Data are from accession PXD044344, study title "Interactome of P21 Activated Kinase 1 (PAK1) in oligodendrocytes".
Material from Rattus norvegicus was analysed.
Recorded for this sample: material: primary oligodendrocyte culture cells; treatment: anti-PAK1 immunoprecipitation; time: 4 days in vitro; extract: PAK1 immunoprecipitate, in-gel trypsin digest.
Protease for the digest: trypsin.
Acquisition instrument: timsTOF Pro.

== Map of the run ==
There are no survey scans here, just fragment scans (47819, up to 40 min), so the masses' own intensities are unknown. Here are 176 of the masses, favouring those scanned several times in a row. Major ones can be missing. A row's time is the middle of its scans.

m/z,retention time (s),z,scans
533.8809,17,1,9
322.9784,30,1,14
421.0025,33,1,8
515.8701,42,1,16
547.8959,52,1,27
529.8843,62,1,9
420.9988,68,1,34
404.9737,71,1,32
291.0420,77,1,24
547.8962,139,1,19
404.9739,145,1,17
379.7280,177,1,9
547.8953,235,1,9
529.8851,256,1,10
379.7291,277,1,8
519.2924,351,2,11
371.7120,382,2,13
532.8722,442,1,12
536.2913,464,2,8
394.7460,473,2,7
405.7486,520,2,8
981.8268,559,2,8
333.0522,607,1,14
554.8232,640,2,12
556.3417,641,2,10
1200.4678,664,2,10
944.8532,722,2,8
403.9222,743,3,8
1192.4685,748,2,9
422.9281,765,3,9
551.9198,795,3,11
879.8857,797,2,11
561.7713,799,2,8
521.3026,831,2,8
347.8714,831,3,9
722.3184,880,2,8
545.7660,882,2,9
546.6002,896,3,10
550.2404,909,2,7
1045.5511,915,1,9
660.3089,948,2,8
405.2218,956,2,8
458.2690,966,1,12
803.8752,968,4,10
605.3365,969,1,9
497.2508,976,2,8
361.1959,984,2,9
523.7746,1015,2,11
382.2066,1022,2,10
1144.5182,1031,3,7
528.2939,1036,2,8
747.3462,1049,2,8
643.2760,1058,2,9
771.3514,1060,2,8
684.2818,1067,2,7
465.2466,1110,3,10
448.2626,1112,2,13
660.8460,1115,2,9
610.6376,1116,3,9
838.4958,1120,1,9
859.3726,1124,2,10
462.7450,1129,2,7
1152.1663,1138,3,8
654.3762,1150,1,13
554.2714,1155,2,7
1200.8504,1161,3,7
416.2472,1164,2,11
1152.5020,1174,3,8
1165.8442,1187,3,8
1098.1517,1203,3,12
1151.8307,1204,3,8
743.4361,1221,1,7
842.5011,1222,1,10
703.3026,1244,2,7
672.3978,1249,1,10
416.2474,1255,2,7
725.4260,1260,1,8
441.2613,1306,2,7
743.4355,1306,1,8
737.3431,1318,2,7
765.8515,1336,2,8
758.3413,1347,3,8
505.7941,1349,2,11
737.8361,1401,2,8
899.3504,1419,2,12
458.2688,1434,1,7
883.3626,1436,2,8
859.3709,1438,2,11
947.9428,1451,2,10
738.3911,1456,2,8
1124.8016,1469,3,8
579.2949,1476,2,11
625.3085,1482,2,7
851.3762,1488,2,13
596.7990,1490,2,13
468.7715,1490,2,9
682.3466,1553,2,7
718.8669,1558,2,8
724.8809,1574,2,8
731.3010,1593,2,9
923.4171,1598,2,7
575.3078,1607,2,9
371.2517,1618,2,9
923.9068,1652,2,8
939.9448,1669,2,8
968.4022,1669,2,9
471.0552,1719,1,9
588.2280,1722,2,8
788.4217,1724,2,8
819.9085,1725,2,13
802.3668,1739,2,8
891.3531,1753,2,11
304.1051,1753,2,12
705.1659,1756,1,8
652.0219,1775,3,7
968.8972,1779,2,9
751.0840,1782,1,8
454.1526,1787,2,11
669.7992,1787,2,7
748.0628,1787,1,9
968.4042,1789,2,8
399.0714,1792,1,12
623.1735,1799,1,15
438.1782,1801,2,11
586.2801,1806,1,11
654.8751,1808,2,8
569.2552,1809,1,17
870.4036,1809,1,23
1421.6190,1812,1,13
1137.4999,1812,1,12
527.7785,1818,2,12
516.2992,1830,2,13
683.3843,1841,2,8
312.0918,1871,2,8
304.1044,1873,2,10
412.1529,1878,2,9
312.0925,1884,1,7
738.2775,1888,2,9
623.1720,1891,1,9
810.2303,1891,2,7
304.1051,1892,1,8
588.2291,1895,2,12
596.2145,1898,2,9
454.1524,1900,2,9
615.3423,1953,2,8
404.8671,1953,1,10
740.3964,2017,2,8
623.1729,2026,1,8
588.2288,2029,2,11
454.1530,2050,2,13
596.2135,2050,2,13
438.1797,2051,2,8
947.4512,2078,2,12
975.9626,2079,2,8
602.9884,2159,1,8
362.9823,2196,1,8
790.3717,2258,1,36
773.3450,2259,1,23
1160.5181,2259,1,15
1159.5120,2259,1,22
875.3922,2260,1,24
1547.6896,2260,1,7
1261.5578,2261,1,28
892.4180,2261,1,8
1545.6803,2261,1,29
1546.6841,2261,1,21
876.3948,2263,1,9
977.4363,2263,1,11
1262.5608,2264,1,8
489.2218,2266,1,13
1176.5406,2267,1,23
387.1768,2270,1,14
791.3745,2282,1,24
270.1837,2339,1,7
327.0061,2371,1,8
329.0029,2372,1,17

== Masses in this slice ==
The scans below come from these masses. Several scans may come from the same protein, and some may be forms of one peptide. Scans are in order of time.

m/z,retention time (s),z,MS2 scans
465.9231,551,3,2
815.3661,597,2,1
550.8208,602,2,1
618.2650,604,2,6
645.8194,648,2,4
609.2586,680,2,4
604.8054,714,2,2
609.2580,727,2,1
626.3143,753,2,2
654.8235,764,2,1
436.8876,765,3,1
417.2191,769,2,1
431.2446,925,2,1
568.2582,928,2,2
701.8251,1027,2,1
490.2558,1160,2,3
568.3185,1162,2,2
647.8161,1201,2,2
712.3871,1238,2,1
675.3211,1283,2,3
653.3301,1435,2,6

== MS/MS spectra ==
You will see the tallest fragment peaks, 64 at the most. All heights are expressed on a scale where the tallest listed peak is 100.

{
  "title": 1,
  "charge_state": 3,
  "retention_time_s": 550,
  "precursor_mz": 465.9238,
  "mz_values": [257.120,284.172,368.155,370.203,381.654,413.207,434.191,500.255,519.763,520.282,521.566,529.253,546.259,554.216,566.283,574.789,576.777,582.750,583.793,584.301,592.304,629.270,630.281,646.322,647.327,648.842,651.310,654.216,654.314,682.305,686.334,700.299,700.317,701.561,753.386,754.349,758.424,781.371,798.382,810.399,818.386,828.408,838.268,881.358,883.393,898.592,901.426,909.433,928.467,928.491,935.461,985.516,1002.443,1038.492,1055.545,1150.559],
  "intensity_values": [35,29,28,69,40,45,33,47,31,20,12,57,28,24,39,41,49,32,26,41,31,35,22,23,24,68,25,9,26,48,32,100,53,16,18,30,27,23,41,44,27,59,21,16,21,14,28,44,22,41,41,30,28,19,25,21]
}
Fragment annotation:
mz,ion
370.203,int. LQQ
648.842,y11²⁺
828.408,y7
700.317,y6
682.305,y6-H2O
500.255,y4
413.207,y3
810.399,y7-H2O
519.763,y9-NH3²⁺
592.304,y10²⁺
284.172,y2
583.793,y10-NH3²⁺
1055.545,y9
Possible peptides:
* VLQQVKAESEHK: 99%

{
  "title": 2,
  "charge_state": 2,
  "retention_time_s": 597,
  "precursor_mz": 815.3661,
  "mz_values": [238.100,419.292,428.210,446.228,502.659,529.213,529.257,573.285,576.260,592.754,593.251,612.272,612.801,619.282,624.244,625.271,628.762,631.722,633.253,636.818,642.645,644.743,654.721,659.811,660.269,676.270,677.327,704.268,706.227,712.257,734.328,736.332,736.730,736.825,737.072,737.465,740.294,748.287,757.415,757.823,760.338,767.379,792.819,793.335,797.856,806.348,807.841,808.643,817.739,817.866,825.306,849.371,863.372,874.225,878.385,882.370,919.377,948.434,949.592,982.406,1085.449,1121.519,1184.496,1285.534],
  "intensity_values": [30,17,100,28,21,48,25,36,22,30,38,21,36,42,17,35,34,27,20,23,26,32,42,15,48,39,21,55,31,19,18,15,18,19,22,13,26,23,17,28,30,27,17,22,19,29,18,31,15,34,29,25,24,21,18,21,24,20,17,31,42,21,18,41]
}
Fragment annotation:
mz,ion
428.210,b5-H2O
1285.534,y13
593.251,y12²⁺ 13C
982.406,y10
592.754,y12²⁺
806.348,parent-H2O²⁺
446.228,b5
529.257,b6-H2O
863.372,y9-H2O
576.260,y6
878.385,b9-H2O
1184.496,y12
734.328,y8
736.332,y15²⁺
Possible peptides:
* SASVTTTTM[Oxidation]TGGGGEEK: 90%

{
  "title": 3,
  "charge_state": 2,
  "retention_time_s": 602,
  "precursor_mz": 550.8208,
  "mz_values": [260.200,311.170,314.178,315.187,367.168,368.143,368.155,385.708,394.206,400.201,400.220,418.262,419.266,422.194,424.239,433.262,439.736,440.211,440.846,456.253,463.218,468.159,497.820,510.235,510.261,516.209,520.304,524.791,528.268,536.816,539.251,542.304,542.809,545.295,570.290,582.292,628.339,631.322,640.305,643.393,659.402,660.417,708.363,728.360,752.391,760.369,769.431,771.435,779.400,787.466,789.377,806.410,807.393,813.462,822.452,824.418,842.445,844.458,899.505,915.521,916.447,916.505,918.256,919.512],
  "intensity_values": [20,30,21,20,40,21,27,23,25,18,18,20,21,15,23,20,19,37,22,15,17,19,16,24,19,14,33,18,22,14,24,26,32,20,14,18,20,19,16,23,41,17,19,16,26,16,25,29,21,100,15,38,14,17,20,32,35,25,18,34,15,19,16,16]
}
Fragment annotation:
mz,ion
787.466,y7
659.402,y6
915.521,y8
824.418,b7-NH3
542.809,parent-NH3²⁺ 13C
542.304,parent-NH3²⁺
752.391,b6-H2O
385.708,b6²⁺
314.178,b2
260.200,y2
418.262,y4
570.290,b4
Possible peptides:
* [Carbamidomethyl]-KQQQLSALK: 55%
* K[Carbamidomethyl]QQQLSALK: 35%

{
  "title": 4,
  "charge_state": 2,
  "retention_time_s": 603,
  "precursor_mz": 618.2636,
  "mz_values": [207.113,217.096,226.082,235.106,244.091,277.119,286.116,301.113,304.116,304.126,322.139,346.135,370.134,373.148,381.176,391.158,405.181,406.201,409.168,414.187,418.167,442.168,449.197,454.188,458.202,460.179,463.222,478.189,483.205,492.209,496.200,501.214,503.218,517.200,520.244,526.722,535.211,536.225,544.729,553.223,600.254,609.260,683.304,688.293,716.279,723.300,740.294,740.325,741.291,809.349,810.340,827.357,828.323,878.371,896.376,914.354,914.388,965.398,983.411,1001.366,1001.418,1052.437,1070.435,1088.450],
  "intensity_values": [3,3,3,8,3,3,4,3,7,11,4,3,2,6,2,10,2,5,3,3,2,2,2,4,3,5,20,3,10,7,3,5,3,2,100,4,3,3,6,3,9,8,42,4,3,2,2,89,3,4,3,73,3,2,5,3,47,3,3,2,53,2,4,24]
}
Fragment annotation:
mz,ion
520.244,y6
740.325,y8
827.357,y9
1001.418,y11
914.388,y10
683.304,y7
1088.450,y12
463.222,y5
304.126,b3-H2O
391.158,b4-H2O
609.260,parent-H2O²⁺
235.106,b2
492.209,y11-H2O²⁺
544.729,y12²⁺
406.201,y4
501.214,y11²⁺
896.376,y10-H2O
809.349,y9-H2O
322.139,b3
1070.435,y12-H2O
478.189,b5-H2O
207.113,a2
217.096,b2-H2O
535.211,b6-H2O
409.168,b4
716.279,b7
983.411,y11-H2O
496.200,b5
503.218,y6-NH3
553.223,b6
723.300,y8-NH3
405.181,y9-H2O²⁺
381.176,a4
Possible peptides:
* FSSSSGYGGGSSR: 99%

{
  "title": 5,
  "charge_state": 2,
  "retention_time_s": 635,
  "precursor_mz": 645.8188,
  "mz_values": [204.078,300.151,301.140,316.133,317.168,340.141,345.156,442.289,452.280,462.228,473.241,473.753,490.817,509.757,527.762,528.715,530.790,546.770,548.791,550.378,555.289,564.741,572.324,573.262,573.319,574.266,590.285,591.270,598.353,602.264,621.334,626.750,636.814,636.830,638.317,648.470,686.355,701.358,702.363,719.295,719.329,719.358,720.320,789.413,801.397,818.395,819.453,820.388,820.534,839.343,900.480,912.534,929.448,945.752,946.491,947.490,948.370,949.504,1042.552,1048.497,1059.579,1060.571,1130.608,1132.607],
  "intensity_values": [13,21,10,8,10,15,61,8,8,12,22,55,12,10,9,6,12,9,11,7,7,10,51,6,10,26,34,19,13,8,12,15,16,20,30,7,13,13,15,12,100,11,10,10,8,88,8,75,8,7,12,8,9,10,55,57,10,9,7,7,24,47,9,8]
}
Fragment annotation:
mz,ion
719.329,y6
818.395,y7
345.156,b3
947.490,y8 13C
946.491,y8
473.753,y8²⁺
572.324,b5
590.285,y5
1059.579,y9
636.814,parent-H2O²⁺
204.078,a2
701.358,b6
462.228,y4
1130.608,y10
555.289,b5-NH3
1042.552,y9-NH3
573.262,y5-NH3
Possible peptides:
* C[Carbamidomethyl]AIKVEQSAER: 99%

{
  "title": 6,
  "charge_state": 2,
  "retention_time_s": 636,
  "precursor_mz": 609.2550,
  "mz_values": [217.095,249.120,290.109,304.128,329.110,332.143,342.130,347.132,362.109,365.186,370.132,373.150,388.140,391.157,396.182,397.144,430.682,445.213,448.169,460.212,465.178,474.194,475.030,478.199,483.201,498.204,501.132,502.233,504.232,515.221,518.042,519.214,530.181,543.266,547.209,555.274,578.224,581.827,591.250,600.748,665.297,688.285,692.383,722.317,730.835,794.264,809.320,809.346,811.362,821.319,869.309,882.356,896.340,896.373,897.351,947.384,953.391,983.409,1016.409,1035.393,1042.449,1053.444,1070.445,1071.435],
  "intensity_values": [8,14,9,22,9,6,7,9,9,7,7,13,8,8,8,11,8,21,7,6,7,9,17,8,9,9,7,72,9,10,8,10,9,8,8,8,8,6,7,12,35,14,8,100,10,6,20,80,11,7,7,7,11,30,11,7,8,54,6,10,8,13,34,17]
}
Fragment annotation:
mz,ion
722.317,y8
809.346,y9
502.233,y6
983.409,y11
665.297,y7
1070.445,y12
896.373,y10
304.128,b3-H2O
445.213,y5
600.748,parent-NH3²⁺
483.201,y11-H2O²⁺
217.095,b2-H2O
391.157,b4-H2O
Possible peptides:
* FSSSSGYGGGS[Dehydrated]SR: 45%
* FSSSSGYGGGSS[Dehydrated]R: 45%
* other: 10%

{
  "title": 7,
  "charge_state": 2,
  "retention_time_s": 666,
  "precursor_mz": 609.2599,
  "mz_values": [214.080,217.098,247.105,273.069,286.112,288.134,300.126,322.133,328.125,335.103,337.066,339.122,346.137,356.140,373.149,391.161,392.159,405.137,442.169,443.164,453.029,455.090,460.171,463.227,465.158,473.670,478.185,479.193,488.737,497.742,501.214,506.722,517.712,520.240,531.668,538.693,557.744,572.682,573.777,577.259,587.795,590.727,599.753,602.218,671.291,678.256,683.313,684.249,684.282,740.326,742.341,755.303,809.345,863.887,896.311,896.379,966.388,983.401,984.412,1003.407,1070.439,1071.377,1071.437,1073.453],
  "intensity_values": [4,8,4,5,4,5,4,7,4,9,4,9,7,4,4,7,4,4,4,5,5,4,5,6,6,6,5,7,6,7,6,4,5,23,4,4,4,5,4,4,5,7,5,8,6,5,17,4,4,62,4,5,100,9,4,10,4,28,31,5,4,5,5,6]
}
Compared with scan 4, the neutral mass is about 18.01 Da lighter. Recurring here: that scan's b3, y5, y6, y7 and y8. Moved by the same mass: that scan's b5 to 478.185, y9 to 809.345, y10 to 896.379, y11 to 983.401, y12 to 1070.439.
Fragment annotation:
mz,ion
809.345,y9
740.326,y8
984.412,y11 13C
983.401,y11
520.240,y6
683.313,y7
896.379,y10
217.098,b2-H2O
322.133,b3
391.161,b4-H2O
463.227,y5
460.171,b5-H2O
1071.437,y12 13C
478.185,b5
755.303,b8
214.080,int. SS[Dehydrated]G
966.388,y11-NH3
1070.439,y12
Possible peptides:
* FSSSS[Dehydrated]GYGGGSSR: 85%
* other: 15%

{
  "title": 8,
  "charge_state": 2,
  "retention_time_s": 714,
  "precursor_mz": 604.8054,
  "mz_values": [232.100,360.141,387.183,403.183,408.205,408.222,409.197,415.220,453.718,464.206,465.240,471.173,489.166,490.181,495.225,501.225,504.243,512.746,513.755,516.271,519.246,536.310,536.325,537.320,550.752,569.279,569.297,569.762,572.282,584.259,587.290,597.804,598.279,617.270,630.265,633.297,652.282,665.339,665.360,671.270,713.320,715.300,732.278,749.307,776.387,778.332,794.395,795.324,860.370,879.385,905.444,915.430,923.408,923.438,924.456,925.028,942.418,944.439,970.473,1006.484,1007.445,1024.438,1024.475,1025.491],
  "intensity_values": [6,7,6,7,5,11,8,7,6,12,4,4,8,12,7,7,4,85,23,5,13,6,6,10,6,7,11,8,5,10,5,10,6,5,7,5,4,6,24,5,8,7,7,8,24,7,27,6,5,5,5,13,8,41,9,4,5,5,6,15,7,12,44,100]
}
Fragment annotation:
mz,ion
512.746,y8²⁺
1024.475,y8
923.438,y7
794.395,y6
665.360,y5
776.387,y6-H2O
1006.484,y8-H2O
915.430,b8
569.297,y9²⁺
408.222,y3
501.225,int. EEKN
1007.445,y8-NH3
415.220,b4
536.325,y4
387.183,int. EEK
453.718,y7-NH3²⁺
905.444,y7-H2O
504.243,y8-NH3²⁺
Possible peptides:
* AITEEEKNFK: 99%

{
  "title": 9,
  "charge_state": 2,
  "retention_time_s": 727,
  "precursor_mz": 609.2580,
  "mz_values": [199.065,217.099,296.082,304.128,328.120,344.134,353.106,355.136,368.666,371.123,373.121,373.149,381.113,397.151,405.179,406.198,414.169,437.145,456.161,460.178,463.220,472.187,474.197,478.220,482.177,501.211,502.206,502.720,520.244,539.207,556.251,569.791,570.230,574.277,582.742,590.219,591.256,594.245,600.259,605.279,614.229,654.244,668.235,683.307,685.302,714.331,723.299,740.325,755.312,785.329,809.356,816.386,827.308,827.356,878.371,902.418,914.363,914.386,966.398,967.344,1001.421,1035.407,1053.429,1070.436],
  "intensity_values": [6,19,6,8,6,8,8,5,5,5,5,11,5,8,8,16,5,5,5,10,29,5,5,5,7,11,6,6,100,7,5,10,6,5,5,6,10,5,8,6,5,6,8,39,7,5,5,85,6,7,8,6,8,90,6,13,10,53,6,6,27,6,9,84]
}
The same precursor as scan 7. A modification may sit on another residue here, which would move the fragments between the two sites. Recurring here: scan 7's y5, y6, y7, y8 and y12.
Fragment annotation:
mz,ion
520.244,y6
827.356,y9
740.325,y8
1070.436,y12
914.386,y10
683.307,y7
463.220,y5
1001.421,y11
217.099,b2
406.198,y4
373.149,b4-H2O
501.211,y11²⁺
460.178,b5-H2O
1053.429,y12-NH3
405.179,y9-H2O²⁺
304.128,b3
809.356,y9-H2O
600.259,parent-H2O²⁺
723.299,y8-NH3
Possible peptides:
* FS[Dehydrated]SSSGYGGGSSR: 90%

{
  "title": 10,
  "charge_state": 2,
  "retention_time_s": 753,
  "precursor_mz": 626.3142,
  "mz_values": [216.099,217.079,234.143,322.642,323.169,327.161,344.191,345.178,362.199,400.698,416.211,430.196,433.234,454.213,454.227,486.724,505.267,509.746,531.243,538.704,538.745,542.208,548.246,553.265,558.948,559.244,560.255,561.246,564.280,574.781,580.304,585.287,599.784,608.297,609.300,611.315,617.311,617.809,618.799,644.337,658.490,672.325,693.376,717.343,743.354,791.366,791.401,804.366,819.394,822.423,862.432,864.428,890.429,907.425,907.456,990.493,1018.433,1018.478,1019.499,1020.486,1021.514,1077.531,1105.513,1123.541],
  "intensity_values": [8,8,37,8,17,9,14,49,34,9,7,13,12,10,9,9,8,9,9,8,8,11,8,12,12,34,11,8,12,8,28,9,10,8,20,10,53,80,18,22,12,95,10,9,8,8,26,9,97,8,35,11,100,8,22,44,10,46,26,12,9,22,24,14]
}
Fragment annotation:
mz,ion
890.429,b8
819.394,b7
672.325,b6
617.809,parent-NH3²⁺
617.311,parent-H2O²⁺
345.178,y3-NH3
1018.478,b9
990.493,a9
234.143,y2
862.432,a8
362.199,y3
559.244,b5
580.304,y5
791.401,a7
1105.513,b10
344.191,y3-H2O
430.196,b4
553.265,b10²⁺
433.234,y4
542.208,b5-NH3
693.376,y6
509.746,b9²⁺
822.423,y7
416.211,y4-NH3
Possible peptides:
* ASRDEIFAQSK: 99%

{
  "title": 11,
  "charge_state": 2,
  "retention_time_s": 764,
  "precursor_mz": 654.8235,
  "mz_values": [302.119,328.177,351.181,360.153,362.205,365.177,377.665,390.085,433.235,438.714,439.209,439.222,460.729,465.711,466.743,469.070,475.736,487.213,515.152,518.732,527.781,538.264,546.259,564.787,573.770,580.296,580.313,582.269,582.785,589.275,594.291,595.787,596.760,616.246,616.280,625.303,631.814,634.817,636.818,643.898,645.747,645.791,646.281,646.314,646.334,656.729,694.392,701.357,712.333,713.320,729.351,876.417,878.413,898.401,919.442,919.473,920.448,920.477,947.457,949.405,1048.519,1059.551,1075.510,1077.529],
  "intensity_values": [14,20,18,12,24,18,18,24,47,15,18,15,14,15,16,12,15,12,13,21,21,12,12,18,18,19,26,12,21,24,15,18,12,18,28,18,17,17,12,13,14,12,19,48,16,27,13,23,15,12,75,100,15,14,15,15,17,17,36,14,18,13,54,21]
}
Fragment annotation: none made
Possible peptides: no reliable match

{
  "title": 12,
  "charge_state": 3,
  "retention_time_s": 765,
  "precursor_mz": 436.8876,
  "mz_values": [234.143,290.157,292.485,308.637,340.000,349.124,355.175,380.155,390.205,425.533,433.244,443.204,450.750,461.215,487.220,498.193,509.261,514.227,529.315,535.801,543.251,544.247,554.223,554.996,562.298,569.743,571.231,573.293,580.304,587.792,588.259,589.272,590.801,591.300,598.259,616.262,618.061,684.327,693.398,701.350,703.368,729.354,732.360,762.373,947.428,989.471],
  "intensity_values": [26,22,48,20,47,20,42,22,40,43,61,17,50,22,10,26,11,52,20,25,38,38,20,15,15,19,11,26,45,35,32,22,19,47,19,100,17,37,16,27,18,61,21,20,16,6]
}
Relative to scan 10, this peptide measures about 57.03 Da heavier. The peaks in common include scan 10's y2, y4 and y5. Shifted by that mass: scan 10's b4 to 487.220, b5 to 616.262, b6 to 729.354.
Fragment annotation:
mz,ion
616.262,b5
433.244,y4
729.354,b6
580.304,y5
355.175,b3-NH3
234.143,y2
308.637,b5²⁺
598.259,b5-H2O
590.801,y10²⁺
693.398,y6
562.298,y5-H2O
487.220,b4
Possible peptides:
* [Carbamidomethyl]-ASRDEIFAQSK: 85%
* other: 15%

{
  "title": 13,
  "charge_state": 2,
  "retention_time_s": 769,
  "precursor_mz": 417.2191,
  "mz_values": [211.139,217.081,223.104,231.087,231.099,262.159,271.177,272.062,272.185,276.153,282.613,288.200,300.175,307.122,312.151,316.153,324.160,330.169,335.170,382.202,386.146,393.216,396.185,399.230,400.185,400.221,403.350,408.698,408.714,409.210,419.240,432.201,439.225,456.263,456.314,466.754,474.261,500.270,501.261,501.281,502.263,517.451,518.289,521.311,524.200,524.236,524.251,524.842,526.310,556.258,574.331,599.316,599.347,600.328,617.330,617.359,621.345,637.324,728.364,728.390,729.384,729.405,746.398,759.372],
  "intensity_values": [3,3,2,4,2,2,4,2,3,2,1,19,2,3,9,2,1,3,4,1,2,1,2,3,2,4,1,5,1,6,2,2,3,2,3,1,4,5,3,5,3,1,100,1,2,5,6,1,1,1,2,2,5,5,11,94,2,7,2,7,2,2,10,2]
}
Fragment annotation:
mz,ion
518.289,y4
617.359,y5
288.200,y2
746.398,y6
728.390,y6-H2O
600.328,y5-NH3
599.347,y5-H2O
271.177,y2-NH3
400.221,y3-NH3
399.230,y3-H2O
217.081,b2
501.261,y4-NH3
729.384,y6-NH3
316.153,b3
300.175,y5-H2O²⁺
Possible peptides:
* SEVTELR: 55%
* other: 45%

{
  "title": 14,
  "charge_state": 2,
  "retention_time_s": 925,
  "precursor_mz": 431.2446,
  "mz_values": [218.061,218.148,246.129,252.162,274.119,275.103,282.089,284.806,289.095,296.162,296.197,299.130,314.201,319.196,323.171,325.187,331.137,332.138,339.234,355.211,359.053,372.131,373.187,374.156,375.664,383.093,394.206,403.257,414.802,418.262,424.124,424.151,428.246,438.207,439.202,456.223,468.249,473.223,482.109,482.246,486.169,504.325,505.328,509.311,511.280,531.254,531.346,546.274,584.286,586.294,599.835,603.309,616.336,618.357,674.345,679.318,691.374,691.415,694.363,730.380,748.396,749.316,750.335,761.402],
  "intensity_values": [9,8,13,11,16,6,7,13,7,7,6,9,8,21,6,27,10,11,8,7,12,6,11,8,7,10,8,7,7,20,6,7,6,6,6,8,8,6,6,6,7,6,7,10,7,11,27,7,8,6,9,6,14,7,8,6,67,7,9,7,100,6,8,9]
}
Fragment annotation:
mz,ion
748.396,y7
691.374,y6
531.346,y5
319.196,y3
418.262,y4
373.187,int. C[Carbamidomethyl]IV
674.345,y6-NH3
218.148,y2
730.380,y7-H2O
Possible peptides:
* IGC[Carbamidomethyl]IVTAK: 99%

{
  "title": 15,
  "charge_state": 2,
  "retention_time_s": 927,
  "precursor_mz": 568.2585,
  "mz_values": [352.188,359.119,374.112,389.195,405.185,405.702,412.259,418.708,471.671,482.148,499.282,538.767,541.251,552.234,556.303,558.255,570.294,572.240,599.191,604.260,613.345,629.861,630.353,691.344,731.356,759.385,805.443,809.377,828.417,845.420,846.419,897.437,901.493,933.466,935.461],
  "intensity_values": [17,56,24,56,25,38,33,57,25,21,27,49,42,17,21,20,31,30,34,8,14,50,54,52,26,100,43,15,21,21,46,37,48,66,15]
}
Fragment annotation:
mz,ion
759.385,y6
933.466,y8
359.119,b4-H2O
630.353,y5
846.419,y7
828.417,y7-H2O
Possible peptides:
* DSSSEEVNLR: 90%

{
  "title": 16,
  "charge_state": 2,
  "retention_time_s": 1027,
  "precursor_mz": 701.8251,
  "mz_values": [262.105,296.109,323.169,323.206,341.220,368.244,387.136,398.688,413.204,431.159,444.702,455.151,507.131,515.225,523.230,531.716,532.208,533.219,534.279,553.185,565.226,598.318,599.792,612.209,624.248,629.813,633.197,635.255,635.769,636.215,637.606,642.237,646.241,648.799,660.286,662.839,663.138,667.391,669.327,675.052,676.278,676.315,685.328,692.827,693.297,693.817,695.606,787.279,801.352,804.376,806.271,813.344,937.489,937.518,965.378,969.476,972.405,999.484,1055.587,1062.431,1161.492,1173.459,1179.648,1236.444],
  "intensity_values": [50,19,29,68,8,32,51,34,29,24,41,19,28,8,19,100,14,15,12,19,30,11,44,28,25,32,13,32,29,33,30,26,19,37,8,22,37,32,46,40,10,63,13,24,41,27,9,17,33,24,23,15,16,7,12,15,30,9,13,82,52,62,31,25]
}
Fragment annotation:
mz,ion
531.716,y9²⁺
1062.431,y9
323.206,b3-H2O
676.315,y6
1161.492,y10
693.297,parent-NH3²⁺
692.827,parent-H2O²⁺
965.378,y8
341.220,b3
Possible peptides:
* QIVPC[Carbamidomethyl]EPSSEEK: 90%

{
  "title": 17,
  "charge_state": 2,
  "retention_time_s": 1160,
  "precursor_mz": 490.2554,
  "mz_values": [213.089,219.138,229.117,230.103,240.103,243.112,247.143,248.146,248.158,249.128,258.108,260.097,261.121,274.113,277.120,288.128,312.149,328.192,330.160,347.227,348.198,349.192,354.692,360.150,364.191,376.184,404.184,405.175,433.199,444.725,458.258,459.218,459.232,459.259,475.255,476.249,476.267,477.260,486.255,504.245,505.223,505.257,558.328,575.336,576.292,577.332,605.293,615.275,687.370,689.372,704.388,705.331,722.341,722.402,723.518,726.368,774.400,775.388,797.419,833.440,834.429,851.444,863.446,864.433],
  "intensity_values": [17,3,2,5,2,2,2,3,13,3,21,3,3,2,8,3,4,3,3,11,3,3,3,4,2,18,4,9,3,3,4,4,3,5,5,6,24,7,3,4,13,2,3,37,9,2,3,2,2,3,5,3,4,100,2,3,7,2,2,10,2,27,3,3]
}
Fragment annotation:
mz,ion
722.402,y6
575.336,y5
851.444,y7
258.108,b2
248.158,y2
833.440,y7-H2O
405.175,b3
475.255,int. FDVI
704.388,y6-H2O
Possible peptides:
* QEFDVITK: 55%
* QEFVDITK: 30%
* other: 15%

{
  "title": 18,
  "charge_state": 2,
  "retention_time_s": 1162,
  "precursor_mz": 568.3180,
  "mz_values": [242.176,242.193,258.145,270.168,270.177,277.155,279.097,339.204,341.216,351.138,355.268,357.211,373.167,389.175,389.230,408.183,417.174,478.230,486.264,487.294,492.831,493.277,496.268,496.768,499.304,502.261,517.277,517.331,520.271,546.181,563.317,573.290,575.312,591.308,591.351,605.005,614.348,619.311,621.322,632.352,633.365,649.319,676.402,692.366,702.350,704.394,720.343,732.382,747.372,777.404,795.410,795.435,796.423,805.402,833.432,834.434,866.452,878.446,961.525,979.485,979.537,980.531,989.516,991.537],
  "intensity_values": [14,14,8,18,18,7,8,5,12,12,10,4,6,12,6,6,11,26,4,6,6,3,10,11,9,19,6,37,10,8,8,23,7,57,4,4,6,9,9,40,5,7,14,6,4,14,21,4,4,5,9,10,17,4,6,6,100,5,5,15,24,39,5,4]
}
Fragment annotation:
mz,ion
866.452,y7
591.308,a5
632.352,y5
517.331,y4
979.537,y8
270.177,b2
341.216,b3
520.271,int. YDKL
795.435,y6
619.311,b5
258.145,y2-H2O
389.230,y3
614.348,y5-H2O
989.516,b8
777.404,y6-H2O
961.525,y8-H2O
357.211,int. DKL
486.264,b4-H2O
Possible peptides:
* [Carbamidomethyl]-VLAYDKLEK: 85%
* other: 15%

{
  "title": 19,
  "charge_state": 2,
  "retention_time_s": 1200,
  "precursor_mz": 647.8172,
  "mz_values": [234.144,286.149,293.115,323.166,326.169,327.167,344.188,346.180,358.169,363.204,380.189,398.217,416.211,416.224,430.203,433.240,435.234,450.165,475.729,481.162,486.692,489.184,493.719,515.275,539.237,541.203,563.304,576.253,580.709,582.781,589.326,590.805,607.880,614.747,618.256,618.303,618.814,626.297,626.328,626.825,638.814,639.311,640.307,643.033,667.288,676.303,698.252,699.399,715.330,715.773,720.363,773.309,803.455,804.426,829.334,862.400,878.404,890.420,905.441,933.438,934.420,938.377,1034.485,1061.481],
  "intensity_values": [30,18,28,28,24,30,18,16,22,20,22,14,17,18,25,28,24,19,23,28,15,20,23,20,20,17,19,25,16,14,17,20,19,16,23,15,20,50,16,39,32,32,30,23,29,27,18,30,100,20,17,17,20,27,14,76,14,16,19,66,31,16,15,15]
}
Compared with scan 12, this peptide measures about 14.02 Da lighter. Recurring here: scan 12's y2, y4 and y10²⁺. Moved by the same mass: scan 12's b6 to 715.330.
Fragment annotation:
mz,ion
715.330,b6
862.400,b7
933.438,b8
639.311,parent-NH3²⁺
638.814,parent-H2O²⁺
234.144,y2
293.115,b5-NH3²⁺
433.240,y4
804.426,y7-H2O
358.169,b6²⁺
590.805,y10²⁺
905.441,a8
344.188,y3-H2O
416.211,y4-NH3
1061.481,b9
Possible peptides:
* [Carbamyl]-ASRDEIFAQSK: 50%
* other: 50%

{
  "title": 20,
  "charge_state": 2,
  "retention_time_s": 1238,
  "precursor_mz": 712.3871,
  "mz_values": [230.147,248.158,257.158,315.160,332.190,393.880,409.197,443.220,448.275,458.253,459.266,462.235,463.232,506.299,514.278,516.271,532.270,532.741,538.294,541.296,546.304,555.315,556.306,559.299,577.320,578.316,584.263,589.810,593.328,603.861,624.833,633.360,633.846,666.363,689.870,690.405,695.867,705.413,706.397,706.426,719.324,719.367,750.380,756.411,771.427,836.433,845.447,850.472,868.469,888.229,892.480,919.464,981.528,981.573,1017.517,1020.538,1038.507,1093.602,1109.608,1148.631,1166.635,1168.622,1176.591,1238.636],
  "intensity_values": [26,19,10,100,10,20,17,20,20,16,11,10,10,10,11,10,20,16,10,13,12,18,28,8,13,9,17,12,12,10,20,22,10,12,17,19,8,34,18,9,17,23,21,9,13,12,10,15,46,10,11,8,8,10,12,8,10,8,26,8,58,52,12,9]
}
Fragment annotation:
mz,ion
315.160,b3
1166.635,y10
868.469,y7
705.413,y6
556.306,b5
230.147,a2
1109.608,y9
719.367,b6
633.360,y11²⁺
443.220,b4
624.833,y11-NH3²⁺
448.275,y4
532.270,b9²⁺
248.158,y2
555.315,y9²⁺
850.472,y7-H2O
577.320,y5
546.304,y9-H2O²⁺
462.235,int. GQLY
538.294,b5-H2O
981.573,y8
1148.631,y10-H2O
559.299,y5-H2O
Possible peptides:
* [Carbamidomethyl]-TVGQLYKESLTK: 90%

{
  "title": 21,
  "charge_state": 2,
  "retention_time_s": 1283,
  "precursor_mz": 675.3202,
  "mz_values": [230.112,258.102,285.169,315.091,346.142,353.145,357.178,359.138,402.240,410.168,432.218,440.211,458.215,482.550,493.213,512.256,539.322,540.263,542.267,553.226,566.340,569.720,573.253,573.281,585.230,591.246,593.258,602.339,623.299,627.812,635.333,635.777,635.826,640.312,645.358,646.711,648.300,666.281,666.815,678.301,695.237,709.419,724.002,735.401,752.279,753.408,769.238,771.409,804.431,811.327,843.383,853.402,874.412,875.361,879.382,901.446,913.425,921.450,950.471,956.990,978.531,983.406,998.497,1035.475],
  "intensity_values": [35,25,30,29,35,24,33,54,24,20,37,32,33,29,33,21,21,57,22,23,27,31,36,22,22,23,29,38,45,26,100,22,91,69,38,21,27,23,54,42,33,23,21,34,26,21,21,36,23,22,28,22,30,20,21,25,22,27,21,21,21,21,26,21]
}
Fragment annotation:
mz,ion
666.815,parent-NH3²⁺
678.301,y6
771.409,b8
357.178,b4-H2O
874.412,y8
573.281,b6
753.408,b8-H2O
Possible peptides:
* ISSSTPVVEDTQS: 90%

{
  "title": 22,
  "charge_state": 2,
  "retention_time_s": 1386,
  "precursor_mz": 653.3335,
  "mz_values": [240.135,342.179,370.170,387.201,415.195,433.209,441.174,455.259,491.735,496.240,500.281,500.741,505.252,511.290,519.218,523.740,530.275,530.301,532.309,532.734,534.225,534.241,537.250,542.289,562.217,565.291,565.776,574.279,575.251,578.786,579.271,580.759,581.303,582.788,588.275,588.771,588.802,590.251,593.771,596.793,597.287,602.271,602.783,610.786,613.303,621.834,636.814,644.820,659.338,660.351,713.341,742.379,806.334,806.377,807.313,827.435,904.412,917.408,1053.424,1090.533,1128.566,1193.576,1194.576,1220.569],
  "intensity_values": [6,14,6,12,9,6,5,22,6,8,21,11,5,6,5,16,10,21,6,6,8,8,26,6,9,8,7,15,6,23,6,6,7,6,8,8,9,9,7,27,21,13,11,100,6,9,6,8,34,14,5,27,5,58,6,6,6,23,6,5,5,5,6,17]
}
Fragment annotation:
mz,ion
806.377,y6
659.338,y5
742.379,y6-CH4SO
596.793,y9²⁺
917.408,y7
530.301,y4
500.281,b4
523.740,y8-H2O²⁺
387.201,int. KFE[Dehydrated]
500.741,y8-CH4SO²⁺
644.820,parent-NH3²⁺
588.771,y9-NH3²⁺ 13C
588.275,y9-NH3²⁺
904.412,b7
532.734,y8²⁺
1128.566,y9-CH4SO
Possible peptides:
* IKFE[Dehydrated]M[Oxidation]EQNLR: 90%

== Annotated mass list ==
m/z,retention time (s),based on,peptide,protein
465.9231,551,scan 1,VLQQVKAESEHK,Myh10
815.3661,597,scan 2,SASVTTTTM[Oxidation]TGGGGEEK,Aimp1
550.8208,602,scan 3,[Carbamidomethyl]-KQQQLSALK (site uncertain),Myh10
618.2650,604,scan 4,FSSSSGYGGGSSR,"KRT9 of Homo sapiens (or a close relative), a contaminant"
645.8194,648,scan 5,C[Carbamidomethyl]AIKVEQSAER,Ap2b1 (or a close relative)
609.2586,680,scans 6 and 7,FSSSS[Dehydrated]GYGGGSSR,"KRT9 of Homo sapiens (or a close relative), a contaminant"
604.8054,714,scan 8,AITEEEKNFK,Rpl13
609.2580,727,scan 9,FS[Dehydrated]SSSGYGGGSSR,"KRT9 of Homo sapiens (or a close relative), a contaminant"
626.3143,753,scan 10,ASRDEIFAQSK,Myh10
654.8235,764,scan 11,unassigned,-
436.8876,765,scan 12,[Carbamidomethyl]-ASRDEIFAQSK,Myh10
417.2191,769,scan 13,SEVTELR (uncertain),"KRT16 of Homo sapiens (or a close relative), a contaminant, if the peptide is right"
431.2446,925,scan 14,IGC[Carbamidomethyl]IVTAK,Aimp1
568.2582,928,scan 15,DSSSEEVNLR,Spart
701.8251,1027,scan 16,QIVPC[Carbamidomethyl]EPSSEEK,Spart
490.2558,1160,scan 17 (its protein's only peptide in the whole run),QEFDVITK (uncertain),"Zdbf2, if the peptide is right (rests on one peptide)"
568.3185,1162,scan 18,[Carbamidomethyl]-VLAYDKLEK,Myh10
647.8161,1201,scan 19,[Carbamyl]-ASRDEIFAQSK (uncertain),"Myh10, if the peptide is right"
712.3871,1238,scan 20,[Carbamidomethyl]-TVGQLYKESLTK,a variant or close relative of Myh10
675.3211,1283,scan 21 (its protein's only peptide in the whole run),ISSSTPVVEDTQS,Fmnl2 (rests on one peptide)
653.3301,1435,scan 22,IKFE[Dehydrated]M[Oxidation]EQNLR,"KRT9 of Homo sapiens (or a close relative), a contaminant"

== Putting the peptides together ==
- Scans 1, 3, 10, 12, 18 and 20: 5 peptides of Myosin-10 (Myh10, Q9JLT0) or of its close relatives. Scan 19 may belong here too.
- Scans 2 and 14: 2 peptides of Aminoacyl tRNA synthetase complex-interacting multifunctional protein 1 (Aimp1, Q4G079). These scans cover residues 114-130 and 168-175 of its 321 residues.
- Scans 4, 6, 7, 9 and 22: 2 peptides of Keratin, type I cytoskeletal 9 (KRT9, P35527, Homo sapiens), a common contaminant. These scans cover residues 47-59 and 241-250 of its 623 residues.
- Scans 15 and 16: 2 peptides of Spartin (Spart, E9PT90). These scans cover residues 406-427 of its 682 residues.